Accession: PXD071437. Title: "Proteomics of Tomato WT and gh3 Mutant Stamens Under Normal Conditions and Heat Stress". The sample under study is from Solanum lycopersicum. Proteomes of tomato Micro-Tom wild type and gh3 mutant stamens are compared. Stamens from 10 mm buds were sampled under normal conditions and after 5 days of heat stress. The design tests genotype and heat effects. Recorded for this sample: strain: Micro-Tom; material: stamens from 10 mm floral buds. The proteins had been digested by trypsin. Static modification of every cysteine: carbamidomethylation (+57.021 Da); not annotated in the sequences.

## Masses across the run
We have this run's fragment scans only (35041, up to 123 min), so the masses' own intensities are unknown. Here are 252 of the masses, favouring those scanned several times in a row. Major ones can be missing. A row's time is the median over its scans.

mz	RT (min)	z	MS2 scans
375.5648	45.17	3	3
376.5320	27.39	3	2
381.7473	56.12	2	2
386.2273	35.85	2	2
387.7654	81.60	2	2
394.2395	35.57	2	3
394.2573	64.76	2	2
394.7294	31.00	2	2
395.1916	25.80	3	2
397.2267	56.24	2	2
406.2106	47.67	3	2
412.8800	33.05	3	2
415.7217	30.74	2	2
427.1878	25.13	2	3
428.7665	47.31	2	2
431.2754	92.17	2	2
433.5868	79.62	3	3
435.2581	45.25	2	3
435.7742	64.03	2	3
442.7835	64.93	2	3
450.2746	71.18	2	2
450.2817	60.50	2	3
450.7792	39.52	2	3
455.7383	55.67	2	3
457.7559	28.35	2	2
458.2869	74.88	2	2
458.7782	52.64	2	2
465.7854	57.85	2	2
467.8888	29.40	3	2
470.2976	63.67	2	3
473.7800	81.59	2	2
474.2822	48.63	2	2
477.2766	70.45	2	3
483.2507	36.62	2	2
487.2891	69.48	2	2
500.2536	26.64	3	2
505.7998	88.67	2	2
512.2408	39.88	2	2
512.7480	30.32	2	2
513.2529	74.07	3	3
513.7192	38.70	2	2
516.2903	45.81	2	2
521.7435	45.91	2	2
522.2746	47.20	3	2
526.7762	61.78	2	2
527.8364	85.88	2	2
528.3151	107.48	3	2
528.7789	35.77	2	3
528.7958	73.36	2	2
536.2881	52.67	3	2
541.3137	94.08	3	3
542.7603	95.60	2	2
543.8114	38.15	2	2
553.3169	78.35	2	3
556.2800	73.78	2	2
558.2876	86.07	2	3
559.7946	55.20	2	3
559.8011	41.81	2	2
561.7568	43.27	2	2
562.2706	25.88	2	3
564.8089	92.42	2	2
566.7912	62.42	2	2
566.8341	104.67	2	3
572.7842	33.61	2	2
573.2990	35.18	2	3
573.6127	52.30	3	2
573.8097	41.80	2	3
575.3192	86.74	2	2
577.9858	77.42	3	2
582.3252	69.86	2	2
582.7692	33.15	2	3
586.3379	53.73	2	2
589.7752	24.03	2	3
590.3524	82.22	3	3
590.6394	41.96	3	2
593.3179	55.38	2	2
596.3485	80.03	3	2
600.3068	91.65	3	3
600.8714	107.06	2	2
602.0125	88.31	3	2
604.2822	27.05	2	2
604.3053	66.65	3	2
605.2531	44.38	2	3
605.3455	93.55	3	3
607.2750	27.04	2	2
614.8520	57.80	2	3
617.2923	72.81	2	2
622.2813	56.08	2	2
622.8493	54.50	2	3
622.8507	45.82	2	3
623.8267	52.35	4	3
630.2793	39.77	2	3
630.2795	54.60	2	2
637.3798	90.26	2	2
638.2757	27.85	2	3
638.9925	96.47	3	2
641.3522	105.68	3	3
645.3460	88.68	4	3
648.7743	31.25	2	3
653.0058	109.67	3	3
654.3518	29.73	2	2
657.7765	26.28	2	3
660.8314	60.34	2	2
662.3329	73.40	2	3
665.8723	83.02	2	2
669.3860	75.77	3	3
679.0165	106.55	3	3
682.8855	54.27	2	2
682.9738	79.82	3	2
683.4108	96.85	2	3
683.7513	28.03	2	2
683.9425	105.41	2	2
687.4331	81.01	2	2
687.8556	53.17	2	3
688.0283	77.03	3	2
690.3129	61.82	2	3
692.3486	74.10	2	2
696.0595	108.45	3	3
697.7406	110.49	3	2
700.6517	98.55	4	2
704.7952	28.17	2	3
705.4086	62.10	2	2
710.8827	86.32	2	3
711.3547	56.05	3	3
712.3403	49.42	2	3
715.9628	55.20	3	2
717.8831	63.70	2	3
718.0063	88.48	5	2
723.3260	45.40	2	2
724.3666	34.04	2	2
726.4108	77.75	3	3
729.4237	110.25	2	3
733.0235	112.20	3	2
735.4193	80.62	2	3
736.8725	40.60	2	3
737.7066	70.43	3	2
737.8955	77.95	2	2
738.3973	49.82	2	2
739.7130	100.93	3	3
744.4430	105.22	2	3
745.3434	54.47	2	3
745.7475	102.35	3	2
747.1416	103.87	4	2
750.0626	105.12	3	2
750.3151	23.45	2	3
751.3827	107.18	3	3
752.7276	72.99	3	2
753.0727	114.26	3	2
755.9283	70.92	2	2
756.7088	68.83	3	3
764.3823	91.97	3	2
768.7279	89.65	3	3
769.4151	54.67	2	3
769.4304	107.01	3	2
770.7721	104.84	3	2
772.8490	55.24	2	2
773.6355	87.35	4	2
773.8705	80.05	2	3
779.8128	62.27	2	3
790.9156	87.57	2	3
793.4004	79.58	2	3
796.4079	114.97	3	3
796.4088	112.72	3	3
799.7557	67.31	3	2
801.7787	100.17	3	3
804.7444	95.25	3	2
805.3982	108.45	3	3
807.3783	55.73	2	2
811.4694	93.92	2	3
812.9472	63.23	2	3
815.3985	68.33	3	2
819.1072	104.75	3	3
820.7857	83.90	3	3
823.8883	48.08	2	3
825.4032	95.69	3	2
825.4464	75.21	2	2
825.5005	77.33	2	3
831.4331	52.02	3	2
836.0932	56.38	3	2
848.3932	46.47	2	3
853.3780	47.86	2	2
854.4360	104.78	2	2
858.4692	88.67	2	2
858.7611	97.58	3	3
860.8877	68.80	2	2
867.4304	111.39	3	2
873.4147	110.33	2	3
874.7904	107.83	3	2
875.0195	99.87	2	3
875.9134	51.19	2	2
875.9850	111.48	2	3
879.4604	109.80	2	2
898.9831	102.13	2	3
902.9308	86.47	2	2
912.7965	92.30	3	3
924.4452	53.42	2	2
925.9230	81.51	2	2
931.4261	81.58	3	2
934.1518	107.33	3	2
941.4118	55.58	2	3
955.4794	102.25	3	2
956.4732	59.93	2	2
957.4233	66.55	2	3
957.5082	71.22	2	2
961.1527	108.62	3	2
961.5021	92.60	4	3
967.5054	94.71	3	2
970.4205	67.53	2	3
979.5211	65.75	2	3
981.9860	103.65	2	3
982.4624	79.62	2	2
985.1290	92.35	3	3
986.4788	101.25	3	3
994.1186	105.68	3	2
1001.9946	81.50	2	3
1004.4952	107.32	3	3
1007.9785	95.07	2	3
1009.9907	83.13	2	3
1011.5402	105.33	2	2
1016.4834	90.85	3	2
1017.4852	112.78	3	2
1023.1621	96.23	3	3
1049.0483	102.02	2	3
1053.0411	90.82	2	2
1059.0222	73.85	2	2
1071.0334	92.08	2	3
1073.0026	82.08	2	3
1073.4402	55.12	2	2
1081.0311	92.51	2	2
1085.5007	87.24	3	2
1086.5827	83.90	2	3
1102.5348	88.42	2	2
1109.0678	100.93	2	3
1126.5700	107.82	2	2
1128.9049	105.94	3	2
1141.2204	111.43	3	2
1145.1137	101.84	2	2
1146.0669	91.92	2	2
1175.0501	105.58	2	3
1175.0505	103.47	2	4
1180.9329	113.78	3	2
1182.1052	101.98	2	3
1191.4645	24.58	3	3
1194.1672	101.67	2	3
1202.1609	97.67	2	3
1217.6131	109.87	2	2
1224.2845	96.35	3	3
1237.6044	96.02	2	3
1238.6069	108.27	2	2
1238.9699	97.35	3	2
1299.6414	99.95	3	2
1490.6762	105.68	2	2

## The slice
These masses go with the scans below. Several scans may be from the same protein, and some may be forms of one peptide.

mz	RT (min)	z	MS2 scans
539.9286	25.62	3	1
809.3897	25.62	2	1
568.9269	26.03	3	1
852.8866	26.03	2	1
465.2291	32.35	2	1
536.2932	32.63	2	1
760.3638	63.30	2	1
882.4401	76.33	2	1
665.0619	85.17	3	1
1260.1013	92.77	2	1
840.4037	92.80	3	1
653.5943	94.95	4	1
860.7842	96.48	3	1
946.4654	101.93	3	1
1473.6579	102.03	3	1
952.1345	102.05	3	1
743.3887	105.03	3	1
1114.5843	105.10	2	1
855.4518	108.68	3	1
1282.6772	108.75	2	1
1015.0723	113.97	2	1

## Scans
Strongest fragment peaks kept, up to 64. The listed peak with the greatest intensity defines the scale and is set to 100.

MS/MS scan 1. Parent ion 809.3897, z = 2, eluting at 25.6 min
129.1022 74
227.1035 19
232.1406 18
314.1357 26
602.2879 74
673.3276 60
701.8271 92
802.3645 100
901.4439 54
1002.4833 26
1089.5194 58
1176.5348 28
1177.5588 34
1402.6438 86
Peak identities: 227.1035 is internal PE, 232.1406 is y2, 314.1357 is internal SPE, 602.2879 is y6, 673.3276 is y7, 701.8271 is y14++, 802.3645 is y8, 901.4439 is y9, 1002.4833 is y10, 1089.5194 is y11, 1176.5348 is y12, 1402.6438 is y14
Candidate: KSPESSTVEAPSGEGR - very strong

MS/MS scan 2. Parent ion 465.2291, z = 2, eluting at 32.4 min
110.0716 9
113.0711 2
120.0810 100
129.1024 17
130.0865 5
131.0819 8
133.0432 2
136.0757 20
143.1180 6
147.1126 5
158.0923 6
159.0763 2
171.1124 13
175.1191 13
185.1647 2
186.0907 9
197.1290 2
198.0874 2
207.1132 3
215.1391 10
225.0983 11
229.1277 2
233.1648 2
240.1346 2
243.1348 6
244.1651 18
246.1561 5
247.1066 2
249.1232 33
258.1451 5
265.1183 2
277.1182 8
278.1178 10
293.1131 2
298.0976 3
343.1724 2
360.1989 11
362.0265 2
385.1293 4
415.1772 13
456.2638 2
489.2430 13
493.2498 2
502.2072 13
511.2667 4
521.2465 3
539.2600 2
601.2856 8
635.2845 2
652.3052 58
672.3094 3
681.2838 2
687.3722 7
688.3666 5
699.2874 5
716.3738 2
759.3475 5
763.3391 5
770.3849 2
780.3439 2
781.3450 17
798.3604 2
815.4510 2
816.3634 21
Peak identities: 110.0716 is Imm-H, 133.0432 is Imm-C(cam), 143.1180 is a2, 171.1124 is b2, 240.1346 is b3-H2O, 258.1451 is b3, 278.1178 is y2, 415.1772 is y3, 502.2072 is y4, 601.2856 is y5, 672.3094 is y6, 759.3475 is y7, 798.3604 is y8-H2O, 816.3634 is y8
Candidate: IGSAVSHCV - very strong
Further peaks fit a co-eluting peptide: FEYENAR [z=2] - 175.1191 is y1, 246.1561 is y2, 277.1182 is b2, 360.1989 is y3, 489.2430 is y4, 652.3052 is y5, 781.3450 is y6

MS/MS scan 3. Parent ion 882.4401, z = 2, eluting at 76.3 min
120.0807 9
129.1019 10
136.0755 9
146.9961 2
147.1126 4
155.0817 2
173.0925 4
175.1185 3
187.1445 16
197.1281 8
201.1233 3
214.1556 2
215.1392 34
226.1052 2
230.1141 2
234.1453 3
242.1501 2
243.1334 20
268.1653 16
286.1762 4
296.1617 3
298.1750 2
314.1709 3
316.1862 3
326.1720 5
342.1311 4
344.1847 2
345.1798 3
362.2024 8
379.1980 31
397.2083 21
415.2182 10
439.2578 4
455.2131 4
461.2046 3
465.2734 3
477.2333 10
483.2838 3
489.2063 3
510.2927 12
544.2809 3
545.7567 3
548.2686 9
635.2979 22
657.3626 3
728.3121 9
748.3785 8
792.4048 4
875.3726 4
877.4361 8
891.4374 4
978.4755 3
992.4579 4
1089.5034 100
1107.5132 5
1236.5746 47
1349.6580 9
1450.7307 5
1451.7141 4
Peak identities: 120.0807 is Imm-F, 129.1019 is y1-H2O, 147.1126 is y1, 155.0817 is internal AT-H2O, 173.0925 is internal AT, 201.1233 is internal IS, 215.1392 is a2, 234.1453 is y2, 243.1334 is b2, 286.1762 is a3, 296.1617 is b3-H2O, 314.1709 is b3, 342.1311 is internal PDE, 345.1798 is y3-NH3, 362.2024 is y3, 397.2083 is b4-H2O, 415.2182 is b4, 455.2131 is internal PDEI, 477.2333 is y4, 510.2927 is b5-H2O, 548.2686 is y5, 635.2979 is y6, 657.3626 is b6-H2O, 748.3785 is y7, 877.4361 is y8, 992.4579 is y9, 1089.5034 is y10, 1236.5746 is y11, 1349.6580 is y12
Candidate: ELATLFPDEISADQSK - very strong

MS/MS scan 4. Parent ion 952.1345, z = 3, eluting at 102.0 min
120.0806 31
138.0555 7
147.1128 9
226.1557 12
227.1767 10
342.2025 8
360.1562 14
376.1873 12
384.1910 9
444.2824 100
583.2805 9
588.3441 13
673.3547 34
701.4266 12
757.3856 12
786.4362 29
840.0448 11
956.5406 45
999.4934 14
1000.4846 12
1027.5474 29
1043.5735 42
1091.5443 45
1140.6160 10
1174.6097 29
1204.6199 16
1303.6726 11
Peak identities: 120.0806 is Imm-F, 147.1128 is y1, 227.1767 is internal LL, 360.1562 is internal PFD, 384.1910 is b5-H2O, 444.2824 is y4, 583.2805 is b8-H2O, 673.3547 is y6, 757.3856 is b10, 786.4362 is y7, 956.5406 is y9, 999.4934 is b12, 1043.5735 is y10
Candidate: TASAAAGAGVQNPFDFSAM[+15.9949]SGLLNDPSIK as its M+1 isotope - moderate; TASAAAGAGVQNP[+15.9949]FDFSAMSGLLNDPSIK as its M+1 isotope - very weak

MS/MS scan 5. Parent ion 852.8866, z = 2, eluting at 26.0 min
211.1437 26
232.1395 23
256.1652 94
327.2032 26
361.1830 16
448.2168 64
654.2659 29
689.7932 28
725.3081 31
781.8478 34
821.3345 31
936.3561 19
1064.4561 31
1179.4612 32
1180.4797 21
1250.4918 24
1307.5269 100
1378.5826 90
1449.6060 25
Peak identities: 232.1395 is y2, 256.1652 is b3, 327.2032 is b4, 361.1830 is y3, 448.2168 is y4, 654.2659 is y12++, 689.7932 is y13++, 725.3081 is y14++, 781.8478 is y15++, 821.3345 is y7, 936.3561 is y8, 1064.4561 is y9, 1179.4612 is y10, 1250.4918 is y11, 1307.5269 is y12, 1378.5826 is y13, 1449.6060 is y14
Candidate: AALAAGADKDEEDSEGR - very strong

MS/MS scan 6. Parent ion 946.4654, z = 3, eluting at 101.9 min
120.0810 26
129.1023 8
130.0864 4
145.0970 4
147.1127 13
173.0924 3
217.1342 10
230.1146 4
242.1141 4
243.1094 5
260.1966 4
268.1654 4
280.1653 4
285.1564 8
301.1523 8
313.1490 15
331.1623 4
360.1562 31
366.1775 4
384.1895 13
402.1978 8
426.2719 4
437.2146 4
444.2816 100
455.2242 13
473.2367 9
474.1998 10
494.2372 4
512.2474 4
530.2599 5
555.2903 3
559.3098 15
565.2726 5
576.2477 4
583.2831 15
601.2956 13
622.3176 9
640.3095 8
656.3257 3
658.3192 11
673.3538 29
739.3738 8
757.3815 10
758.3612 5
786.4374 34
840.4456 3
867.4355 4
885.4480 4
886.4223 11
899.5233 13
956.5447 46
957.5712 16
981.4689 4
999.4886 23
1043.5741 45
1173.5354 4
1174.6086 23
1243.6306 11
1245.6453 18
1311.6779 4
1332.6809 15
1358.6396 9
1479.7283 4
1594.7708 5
Peak identities: 120.0810 is Imm-F, 129.1023 is y1-H2O, 130.0864 is y1-NH3, 145.0970 is a2, 147.1127 is y1, 173.0924 is b2, 230.1146 is internal ASA, 242.1141 is b3-H2O, 243.1094 is internal QN, 260.1966 is y2, 285.1564 is internal GVQ, 301.1523 is internal ASAA, 313.1490 is b4-H2O, 331.1623 is b4, 360.1562 is internal PFD, 384.1895 is b5-H2O, 402.1978 is b5, 426.2719 is y4-H2O, 444.2816 is y4, 455.2242 is b6-H2O, 473.2367 is b6, 474.1998 is internal NPFD, 512.2474 is b7-H2O, 530.2599 is b7, 559.3098 is y5, 583.2831 is b8-H2O, 601.2956 is b8, 640.3095 is b9-H2O, 656.3257 is y6-NH3, 658.3192 is b9, 673.3538 is y6, 739.3738 is b10-H2O, 757.3815 is b10, 786.4374 is y7, 867.4355 is b11-H2O, 885.4480 is b11, 899.5233 is y8, 956.5447 is y9, 981.4689 is b12-H2O, 999.4886 is b12, 1043.5741 is y10, 1174.6086 is y11, 1243.6306 is b14, 1245.6453 is y12, 1332.6809 is y13, 1358.6396 is b15, 1594.7708 is y15
Candidate: TASAAAGAGVQNPFDFSAMSGLLNDPSIK - very strong

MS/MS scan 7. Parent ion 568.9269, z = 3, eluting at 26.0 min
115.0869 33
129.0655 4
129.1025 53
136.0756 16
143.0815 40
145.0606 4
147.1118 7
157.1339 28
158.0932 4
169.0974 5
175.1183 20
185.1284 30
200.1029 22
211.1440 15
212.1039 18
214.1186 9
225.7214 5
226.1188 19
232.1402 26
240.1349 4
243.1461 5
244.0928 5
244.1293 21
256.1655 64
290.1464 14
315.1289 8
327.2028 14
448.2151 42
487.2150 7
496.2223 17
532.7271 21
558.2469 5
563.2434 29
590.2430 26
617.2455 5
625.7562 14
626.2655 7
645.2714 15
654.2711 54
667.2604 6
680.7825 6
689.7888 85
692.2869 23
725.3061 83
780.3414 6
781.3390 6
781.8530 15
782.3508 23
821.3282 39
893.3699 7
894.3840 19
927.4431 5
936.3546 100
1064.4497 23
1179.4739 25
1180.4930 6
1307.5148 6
The same neutral mass as scan 5, at another charge and at about the same time. Recurring here: that scan's y7, y8, y9, y10, y12++, y13++, y14++ and y15++.
Peak identities: 115.0869 is a2, 129.0655 is internal AG, 143.0815 is b2, 157.1339 is internal AL-CO, 158.0932 is y1-NH3, 175.1183 is y1, 185.1284 is internal AL, 200.1029 is internal AAG, 232.1402 is y2, 244.0928 is internal GAD, 244.1293 is internal DK, 256.1655 is b3, 315.1289 is internal AGAD, 327.2028 is b4, 448.2151 is y4, 532.7271 is y9++, 563.2434 is y5, 590.2430 is y10++, 617.2455 is y11-NH3++, 625.7562 is y11++, 645.2714 is y12-H2O++, 654.2711 is y12++, 680.7825 is y13-H2O++, 689.7888 is y13++, 692.2869 is y6, 725.3061 is y14++, 781.8530 is y15++, 782.3508 is y15++ M+1, 821.3282 is y7, 936.3546 is y8, 1064.4497 is y9, 1179.4739 is y10
Candidate: AALAAGADKDEEDSEGR - very strong

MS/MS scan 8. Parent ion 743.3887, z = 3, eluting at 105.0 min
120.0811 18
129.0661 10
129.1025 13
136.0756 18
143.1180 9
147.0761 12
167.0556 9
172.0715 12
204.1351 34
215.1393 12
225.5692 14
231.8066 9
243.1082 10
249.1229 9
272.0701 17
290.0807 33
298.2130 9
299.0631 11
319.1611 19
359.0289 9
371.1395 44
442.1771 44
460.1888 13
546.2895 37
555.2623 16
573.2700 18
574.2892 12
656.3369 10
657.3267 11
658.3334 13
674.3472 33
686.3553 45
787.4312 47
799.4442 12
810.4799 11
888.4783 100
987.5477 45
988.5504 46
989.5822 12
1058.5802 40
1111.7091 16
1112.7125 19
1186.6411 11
Peak identities: 129.0661 is internal GA, 129.1025 is y1-H2O, 172.0715 is internal NG, 204.1351 is y2, 215.1393 is internal TL, 243.1082 is internal QN, 272.0701 is b2-H2O, 290.0807 is b2, 298.2130 is internal ALL, 319.1611 is y3, 371.1395 is b3-H2O, 442.1771 is b4-H2O, 460.1888 is b4, 546.2895 is y5, 555.2623 is b5-H2O, 573.2700 is b5, 656.3369 is y6-H2O, 657.3267 is y6-NH3, 674.3472 is y6, 686.3553 is b6, 787.4312 is y7, 799.4442 is b7, 888.4783 is y8, 987.5477 is y9, 988.5504 is y9 M+1, 1058.5802 is y10, 1186.6411 is y12
Candidate: ECVALLLENGAAVTLQNLDGK - very strong

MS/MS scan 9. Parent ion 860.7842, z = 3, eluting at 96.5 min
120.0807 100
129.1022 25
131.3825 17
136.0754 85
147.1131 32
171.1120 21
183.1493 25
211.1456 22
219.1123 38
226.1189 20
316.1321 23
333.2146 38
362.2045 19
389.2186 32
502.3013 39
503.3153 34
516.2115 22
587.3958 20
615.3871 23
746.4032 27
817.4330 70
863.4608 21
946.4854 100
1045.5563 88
Peak identities: 120.0807 is Imm-F, 129.1022 is y1-H2O, 136.0754 is Imm-Y, 147.1131 is y1, 171.1120 is internal IG, 183.1493 is internal LP-CO, 211.1456 is internal LP, 219.1123 is b2, 316.1321 is internal PAM[+15.9949], 333.2146 is y3, 389.2186 is b4, 502.3013 is b5, 503.3153 is y5, 587.3958 is a6, 615.3871 is b6, 746.4032 is y7, 817.4330 is y8, 946.4854 is y9, 1045.5563 is y10
Candidate: FAIGLLPAM[+15.9949]LGGQSYVEAQDGISVK - strong

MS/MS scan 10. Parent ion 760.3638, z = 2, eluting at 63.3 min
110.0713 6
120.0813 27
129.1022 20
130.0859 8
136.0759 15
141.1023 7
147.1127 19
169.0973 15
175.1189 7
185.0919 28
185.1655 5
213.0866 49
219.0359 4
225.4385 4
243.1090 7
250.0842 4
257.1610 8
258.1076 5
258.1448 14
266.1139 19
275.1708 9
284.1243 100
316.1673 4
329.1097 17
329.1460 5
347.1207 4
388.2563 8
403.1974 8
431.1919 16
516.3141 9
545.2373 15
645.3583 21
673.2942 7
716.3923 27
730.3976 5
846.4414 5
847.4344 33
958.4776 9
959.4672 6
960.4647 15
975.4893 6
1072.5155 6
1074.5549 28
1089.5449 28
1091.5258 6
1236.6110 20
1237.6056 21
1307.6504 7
Peak identities: 120.0813 is Imm-F, 129.1022 is y1-H2O, 130.0859 is y1-NH3, 141.1023 is internal PA-CO, 147.1127 is y1, 169.0973 is internal PA, 185.0919 is a2, 213.0866 is b2, 243.1090 is internal NQ, 257.1610 is y2-H2O, 258.1076 is internal EQ, 258.1448 is y2-NH3, 266.1139 is b3-H2O, 275.1708 is y2, 284.1243 is b3, 316.1673 is internal PAF, 329.1460 is internal AEQ, 388.2563 is y3, 403.1974 is a4, 431.1919 is b4, 516.3141 is y4, 545.2373 is b5, 645.3583 is y5, 673.2942 is b6, 716.3923 is y6, 847.4344 is y7, 958.4776 is y8-NH3, 975.4893 is y8, 1072.5155 is y9-NH3, 1089.5449 is y9, 1236.6110 is y10, 1237.6056 is y10 M+1, 1307.6504 is y11
Candidate: DPAFNQMAEQLQK - very strong

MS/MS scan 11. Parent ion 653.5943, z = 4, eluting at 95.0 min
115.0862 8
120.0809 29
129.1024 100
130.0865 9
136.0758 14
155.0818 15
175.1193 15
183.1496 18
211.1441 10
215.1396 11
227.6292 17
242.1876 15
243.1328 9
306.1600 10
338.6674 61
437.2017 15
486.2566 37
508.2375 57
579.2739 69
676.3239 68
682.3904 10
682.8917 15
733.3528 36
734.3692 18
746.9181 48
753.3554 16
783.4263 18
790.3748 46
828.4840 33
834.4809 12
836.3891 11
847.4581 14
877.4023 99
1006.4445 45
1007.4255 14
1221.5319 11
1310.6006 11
Peak identities: 155.0818 is internal GP, 175.1193 is y1, 183.1496 is internal PI-CO, 211.1441 is internal PI, 215.1396 is internal LE-CO, 242.1876 is b2, 243.1328 is internal LE, 306.1600 is y2, 338.6674 is y6++, 437.2017 is y3, 486.2566 is b4, 508.2375 is y4, 579.2739 is y5, 676.3239 is y6, 682.3904 is b12++, 682.8917 is b12++ M+1, 733.3528 is y7, 746.9181 is b13++, 783.4263 is b7, 790.3748 is y8, 877.4023 is y9, 1006.4445 is y10
Candidate: IKEDPSLKPILEEIESGGPAAMMR - very strong

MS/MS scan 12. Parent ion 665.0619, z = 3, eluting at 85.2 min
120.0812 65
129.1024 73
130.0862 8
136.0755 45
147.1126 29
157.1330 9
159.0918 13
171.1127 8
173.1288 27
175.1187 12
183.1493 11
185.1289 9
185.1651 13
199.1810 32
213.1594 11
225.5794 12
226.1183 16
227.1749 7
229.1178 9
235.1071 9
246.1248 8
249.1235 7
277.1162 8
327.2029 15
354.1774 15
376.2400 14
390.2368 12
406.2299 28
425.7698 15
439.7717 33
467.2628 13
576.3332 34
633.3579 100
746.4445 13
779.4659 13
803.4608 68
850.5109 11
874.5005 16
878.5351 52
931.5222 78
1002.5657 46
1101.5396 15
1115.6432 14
Peak identities: 129.1024 is y1-H2O, 130.0862 is y1-NH3, 147.1126 is y1, 157.1330 is internal IA-CO, 171.1127 is a2, 185.1289 is internal IA, 185.1651 is internal IV-CO, 213.1594 is internal IV, 327.2029 is b3, 390.2368 is b7++, 406.2299 is y4, 439.7717 is b8++, 576.3332 is y6, 633.3579 is y7, 746.4445 is y8, 779.4659 is b7, 803.4608 is y9, 874.5005 is y10, 878.5351 is b8, 931.5222 is y11, 1002.5657 is y12, 1115.6432 is y13
Candidate: PTKPLEIVIAGAGLGGLSTAK - very strong

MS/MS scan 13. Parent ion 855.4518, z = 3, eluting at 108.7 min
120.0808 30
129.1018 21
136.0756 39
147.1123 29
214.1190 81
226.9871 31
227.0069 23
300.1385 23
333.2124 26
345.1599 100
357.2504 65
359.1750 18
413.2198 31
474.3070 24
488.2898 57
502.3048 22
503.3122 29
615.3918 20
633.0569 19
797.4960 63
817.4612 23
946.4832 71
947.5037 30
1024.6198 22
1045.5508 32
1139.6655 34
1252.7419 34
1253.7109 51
Against scan 9, this peptide measures about 16.00 Da lighter. Shared peaks include scan 9's b5, b6, y1, y3, y5, y9 and y10.
Peak identities: 120.0808 is Imm-F, 129.1018 is y1-H2O, 136.0756 is Imm-Y, 147.1123 is y1, 300.1385 is internal PAM, 333.2124 is y3, 359.1750 is internal MLGG, 413.2198 is internal LPAM, 474.3070 is a5, 502.3048 is b5, 503.3122 is y5, 615.3918 is b6, 946.4832 is y9, 1045.5508 is y10
Candidate: FAIGLLPAMLGGQSYVEAQDGISVK - strong

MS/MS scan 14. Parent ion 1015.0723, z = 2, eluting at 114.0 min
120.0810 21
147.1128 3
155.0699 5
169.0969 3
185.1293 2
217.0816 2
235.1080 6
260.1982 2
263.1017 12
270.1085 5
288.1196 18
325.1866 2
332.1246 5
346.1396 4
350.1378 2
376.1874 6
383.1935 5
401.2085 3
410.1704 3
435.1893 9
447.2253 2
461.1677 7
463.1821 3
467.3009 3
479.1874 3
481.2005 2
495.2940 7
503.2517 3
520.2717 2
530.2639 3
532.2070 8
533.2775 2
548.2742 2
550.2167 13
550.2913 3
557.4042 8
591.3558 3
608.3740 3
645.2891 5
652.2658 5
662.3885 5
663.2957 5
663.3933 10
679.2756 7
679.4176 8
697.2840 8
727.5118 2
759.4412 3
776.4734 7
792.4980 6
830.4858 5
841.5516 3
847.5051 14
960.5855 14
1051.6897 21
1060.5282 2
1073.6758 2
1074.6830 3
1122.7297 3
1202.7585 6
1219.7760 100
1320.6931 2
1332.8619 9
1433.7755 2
Peak identities: 120.0810 is Imm-F, 147.1128 is y1, 169.0969 is internal PA, 185.1293 is internal AL, 217.0816 is internal SE, 235.1080 is a2, 260.1982 is y2, 263.1017 is b2, 270.1085 is internal SEA-H2O, 288.1196 is internal SEA, 325.1866 is internal PLN, 332.1246 is internal DFS-H2O, 350.1378 is internal DFS, 410.1704 is b3, 435.1893 is internal FSEA, 479.1874 is b4-H2O, 495.2940 is internal PLNGI, 557.4042 is y5, 608.3740 is internal PLNGIL, 679.2756 is b6-H2O, 697.2840 is b6, 727.5118 is y7, 841.5516 is y8, 1051.6897 is y10, 1122.7297 is y11, 1202.7585 is y12-NH3, 1219.7760 is y12, 1332.8619 is y13
Candidate: FDFSEALPAPLNGILAILK - very strong

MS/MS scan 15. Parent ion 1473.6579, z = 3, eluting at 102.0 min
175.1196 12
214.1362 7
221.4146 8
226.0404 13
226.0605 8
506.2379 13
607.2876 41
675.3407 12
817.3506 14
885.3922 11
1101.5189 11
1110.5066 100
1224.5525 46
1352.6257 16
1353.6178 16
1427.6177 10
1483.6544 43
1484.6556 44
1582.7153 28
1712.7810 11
Peak identities: 175.1196 is y1, 506.2379 is y4, 607.2876 is y5, 675.3407 is b7, 885.3922 is y7, 1101.5189 is b11-H2O, 1110.5066 is y9, 1224.5525 is y10, 1352.6257 is y11, 1353.6178 is y11 M+1, 1483.6544 is y12, 1484.6556 is y12 M+1, 1582.7153 is y13
Candidate: TFQGAAVEESVPNFDSQQYYSTMQQVMQNPQFMTMAER - strong

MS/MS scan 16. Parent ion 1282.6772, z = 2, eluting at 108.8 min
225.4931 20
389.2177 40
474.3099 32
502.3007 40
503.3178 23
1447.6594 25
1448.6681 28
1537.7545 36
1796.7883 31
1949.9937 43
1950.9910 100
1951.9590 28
Compared with scan 9, the neutral mass is about 15.99 Da lighter. Shared peaks include scan 9's b4, b5 and y5.
Peak identities: 389.2177 is b4, 474.3099 is a5, 502.3007 is b5, 503.3178 is y5, 1537.7545 is y15
Candidate: FAIGLLPAMLGGQSYVEAQDGISVK - weak

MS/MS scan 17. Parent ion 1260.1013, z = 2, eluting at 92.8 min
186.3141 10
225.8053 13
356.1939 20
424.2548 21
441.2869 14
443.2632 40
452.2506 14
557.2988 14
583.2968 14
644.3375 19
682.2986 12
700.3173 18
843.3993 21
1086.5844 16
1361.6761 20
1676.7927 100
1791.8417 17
Peak identities: 356.1939 is b4, 443.2632 is y4, 452.2506 is b5-NH3, 557.2988 is y5, 583.2968 is b6-NH3, 644.3375 is y6, 843.3993 is b8, 1086.5844 is y10, 1361.6761 is y13, 1676.7927 is y16, 1791.8417 is y17
Candidate: LGNALMQDPSMSGMLESLSNPAQK - strong

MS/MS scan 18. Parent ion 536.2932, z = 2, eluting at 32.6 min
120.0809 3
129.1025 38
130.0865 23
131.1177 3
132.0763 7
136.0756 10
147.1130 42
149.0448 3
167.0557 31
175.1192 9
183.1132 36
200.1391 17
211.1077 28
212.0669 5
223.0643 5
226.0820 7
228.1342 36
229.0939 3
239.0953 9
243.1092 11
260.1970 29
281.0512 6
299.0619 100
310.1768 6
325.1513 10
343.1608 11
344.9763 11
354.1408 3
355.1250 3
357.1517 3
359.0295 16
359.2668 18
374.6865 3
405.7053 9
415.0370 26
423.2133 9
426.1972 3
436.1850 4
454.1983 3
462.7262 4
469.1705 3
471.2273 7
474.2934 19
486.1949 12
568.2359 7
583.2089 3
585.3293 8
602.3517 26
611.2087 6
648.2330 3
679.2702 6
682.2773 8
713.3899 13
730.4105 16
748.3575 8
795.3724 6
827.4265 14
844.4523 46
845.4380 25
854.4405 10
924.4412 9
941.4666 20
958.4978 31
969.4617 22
Peak identities: 129.1025 is y1-H2O, 130.0865 is y1-NH3, 147.1130 is y1, 200.1391 is a2, 211.1077 is b2-NH3, 228.1342 is b2, 229.0939 is internal NN, 243.1092 is internal NQ, 260.1970 is y2, 325.1513 is b3-NH3, 343.1608 is internal QDV, 357.1517 is internal NNQ, 359.2668 is y3, 474.2934 is y4, 486.1949 is internal NQQD, 585.3293 is y5-NH3, 602.3517 is y5, 713.3899 is y6-NH3, 730.4105 is y6, 827.4265 is y7-NH3, 844.4523 is y7, 941.4666 is y8-NH3, 958.4978 is y8
Candidate: LNNQQDVLK - very strong

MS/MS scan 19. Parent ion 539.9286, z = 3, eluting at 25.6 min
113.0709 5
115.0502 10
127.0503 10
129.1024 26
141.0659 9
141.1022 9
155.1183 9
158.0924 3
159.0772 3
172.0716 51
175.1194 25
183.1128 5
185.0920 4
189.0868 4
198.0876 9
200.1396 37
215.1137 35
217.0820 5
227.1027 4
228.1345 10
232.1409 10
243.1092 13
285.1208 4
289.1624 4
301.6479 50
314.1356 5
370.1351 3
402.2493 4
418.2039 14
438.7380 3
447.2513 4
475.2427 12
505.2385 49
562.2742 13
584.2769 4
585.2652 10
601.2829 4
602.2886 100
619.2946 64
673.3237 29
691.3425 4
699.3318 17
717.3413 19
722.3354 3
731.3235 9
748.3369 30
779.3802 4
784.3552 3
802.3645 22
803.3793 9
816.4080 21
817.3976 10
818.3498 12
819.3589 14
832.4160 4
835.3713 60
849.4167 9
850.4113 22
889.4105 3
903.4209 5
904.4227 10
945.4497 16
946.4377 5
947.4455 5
Same neutral mass as scan 1, at another charge and at about the same time. Recurring here: that scan's y2, y6, y7 and y8.
Peak identities: 158.0924 is y1-NH3, 175.1194 is y1, 185.0920 is internal SP, 189.0868 is internal ST, 215.1137 is y2-NH3, 217.0820 is internal ES, 227.1027 is internal PE, 232.1409 is y2, 301.6479 is y6++, 314.1356 is internal SPE, 418.2039 is y4, 505.2385 is y5, 584.2769 is y6-H2O, 585.2652 is y6-NH3, 601.2829 is internal PESSTV, 602.2886 is y6, 673.3237 is y7, 699.3318 is b7-H2O, 717.3413 is b7, 722.3354 is b15++, 784.3552 is y8-H2O, 802.3645 is y8, 816.4080 is b8, 945.4497 is b9
Candidate: KSPESSTVEAPSGEGR - very strong

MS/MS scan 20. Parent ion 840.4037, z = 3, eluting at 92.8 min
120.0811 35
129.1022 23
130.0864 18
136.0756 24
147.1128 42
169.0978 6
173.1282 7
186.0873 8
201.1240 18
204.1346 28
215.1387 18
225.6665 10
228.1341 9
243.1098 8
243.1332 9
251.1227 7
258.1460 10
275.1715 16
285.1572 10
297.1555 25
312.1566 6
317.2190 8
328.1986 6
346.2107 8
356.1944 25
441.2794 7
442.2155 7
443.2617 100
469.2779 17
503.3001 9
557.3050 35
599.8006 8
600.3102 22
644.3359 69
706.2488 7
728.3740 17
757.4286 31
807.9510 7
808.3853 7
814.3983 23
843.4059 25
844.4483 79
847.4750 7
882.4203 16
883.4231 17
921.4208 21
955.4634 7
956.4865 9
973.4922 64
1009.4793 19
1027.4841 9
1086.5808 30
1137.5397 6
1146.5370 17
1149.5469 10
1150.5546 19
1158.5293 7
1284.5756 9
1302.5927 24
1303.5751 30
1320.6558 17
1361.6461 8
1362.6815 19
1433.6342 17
Same neutral mass as scan 17, at another charge and at about the same time. Shared peaks include scan 17's b4, b8, y4, y5, y6, y10 and y13.
Peak identities: 129.1022 is y1-H2O, 130.0864 is y1-NH3, 147.1128 is y1, 169.0978 is internal PA, 173.1282 is internal SL-CO, 186.0873 is internal NA, 201.1240 is internal SL, 215.1387 is internal LE-CO, 243.1098 is internal GNA, 243.1332 is internal LE, 258.1460 is y2-NH3, 275.1715 is y2, 285.1572 is b3, 297.1555 is internal PAQ, 328.1986 is y3-H2O, 346.2107 is y3, 356.1944 is b4, 441.2794 is a5, 443.2617 is y4, 469.2779 is b5, 557.3050 is y5, 600.3102 is b6, 644.3359 is y6, 728.3740 is b7, 757.4286 is y7, 843.4059 is b8, 844.4483 is y8, 956.4865 is y9-NH3, 973.4922 is y9, 1009.4793 is b10-H2O, 1027.4841 is b10, 1086.5808 is y10, 1158.5293 is b11, 1284.5756 is b13-H2O, 1302.5927 is b13, 1361.6461 is y13, 1433.6342 is b14
Candidate: LGNALMQDPSMSGMLESLSNPAQK - very strong

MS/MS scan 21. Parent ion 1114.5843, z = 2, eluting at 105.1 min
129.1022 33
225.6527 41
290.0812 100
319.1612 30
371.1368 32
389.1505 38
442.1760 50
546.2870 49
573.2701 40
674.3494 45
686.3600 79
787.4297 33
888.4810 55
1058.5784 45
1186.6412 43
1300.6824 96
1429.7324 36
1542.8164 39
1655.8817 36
Same neutral mass as scan 8, in a different charge state and at about the same time. Shared peaks include that scan's b6, y3, y5, y6, y7, y8, y10 and y12.
Peak identities: 129.1022 is y1-H2O, 290.0812 is b2, 319.1612 is y3, 371.1368 is b3-H2O, 389.1505 is b3, 442.1760 is b4-H2O, 546.2870 is y5, 573.2701 is b5, 674.3494 is y6, 686.3600 is b6, 787.4297 is y7, 888.4810 is y8, 1058.5784 is y10, 1186.6412 is y12, 1300.6824 is y13, 1429.7324 is y14, 1542.8164 is y15, 1655.8817 is y16
Candidate: ECVALLLENGAAVTLQNLDGK - very strong

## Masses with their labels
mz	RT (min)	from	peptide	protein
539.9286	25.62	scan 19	KSPESSTVEAPSGEGR	STI1/HOP DP domain-containing protein (A0A3Q7EQ90)
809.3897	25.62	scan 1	KSPESSTVEAPSGEGR	STI1/HOP DP domain-containing protein (A0A3Q7EQ90)
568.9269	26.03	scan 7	AALAAGADKDEEDSEGR	STI1/HOP DP domain-containing protein (A0A3Q7EQ90)
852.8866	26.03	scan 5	AALAAGADKDEEDSEGR	STI1/HOP DP domain-containing protein (A0A3Q7EQ90)
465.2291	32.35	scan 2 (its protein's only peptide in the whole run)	IGSAVSHCV	Carboxypeptidase A inhibitor-like domain-containing protein (A0A3Q7G4B0) (rests on one peptide)
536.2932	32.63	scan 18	LNNQQDVLK	STI1/HOP DP domain-containing protein (A0A3Q7EQ90)
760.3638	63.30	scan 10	DPAFNQMAEQLQK	STI1/HOP DP domain-containing protein (A0A3Q7EQ90)
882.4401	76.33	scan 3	ELATLFPDEISADQSK	PDS
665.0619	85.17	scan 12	PTKPLEIVIAGAGLGGLSTAK	PDS
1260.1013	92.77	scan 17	LGNALMQDPSMSGMLESLSNPAQK	STI1/HOP DP domain-containing protein (A0A3Q7EQ90)
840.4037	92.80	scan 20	LGNALMQDPSMSGMLESLSNPAQK	STI1/HOP DP domain-containing protein (A0A3Q7EQ90)
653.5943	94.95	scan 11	IKEDPSLKPILEEIESGGPAAMMR	STI1/HOP DP domain-containing protein (A0A3Q7EQ90)
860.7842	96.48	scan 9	FAIGLLPAM[+15.9949]LGGQSYVEAQDGISVK	PDS
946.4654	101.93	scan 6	TASAAAGAGVQNPFDFSAMSGLLNDPSIK	STI1/HOP DP domain-containing protein (A0A3Q7EQ90)
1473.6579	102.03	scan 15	TFQGAAVEESVPNFDSQQYYSTMQQVMQNPQFMTMAER	STI1/HOP DP domain-containing protein (A0A3Q7EQ90)
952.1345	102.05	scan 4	TASAAAGAGVQNPFDFSAM[+15.9949]SGLLNDPSIK as its M+1 isotope (site uncertain)	STI1/HOP DP domain-containing protein (A0A3Q7EQ90)
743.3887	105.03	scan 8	ECVALLLENGAAVTLQNLDGK	STI1/HOP DP domain-containing protein (A0A3Q7EQ90)
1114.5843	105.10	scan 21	ECVALLLENGAAVTLQNLDGK	STI1/HOP DP domain-containing protein (A0A3Q7EQ90)
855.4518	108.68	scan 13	FAIGLLPAMLGGQSYVEAQDGISVK	PDS
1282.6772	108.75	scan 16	FAIGLLPAMLGGQSYVEAQDGISVK (uncertain)	PDS, if the peptide is right
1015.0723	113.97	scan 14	FDFSEALPAPLNGILAILK	PDS

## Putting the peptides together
- Scans 1, 4, 5, 6, 7, 8, 10, 11, 15, 17, 18, 19, 20 and 21: 9 peptides of STI1/HOP DP domain-containing protein (LOC101255143, A0A3Q7EQ90). These scans cover residues 24-68, 77-151, 161-184, 243-259, 305-325 and 333-341 of its 349 residues.
- Scans 3, 9, 12, 13 and 14: 4 peptides of 15-cis-phytoene desaturase, chloroplastic/chromoplastic (PDS, P28554). These scans cover residues 108-128, 209-227, 240-264 and 482-497 of its 583 residues. Scan 16 may belong here too.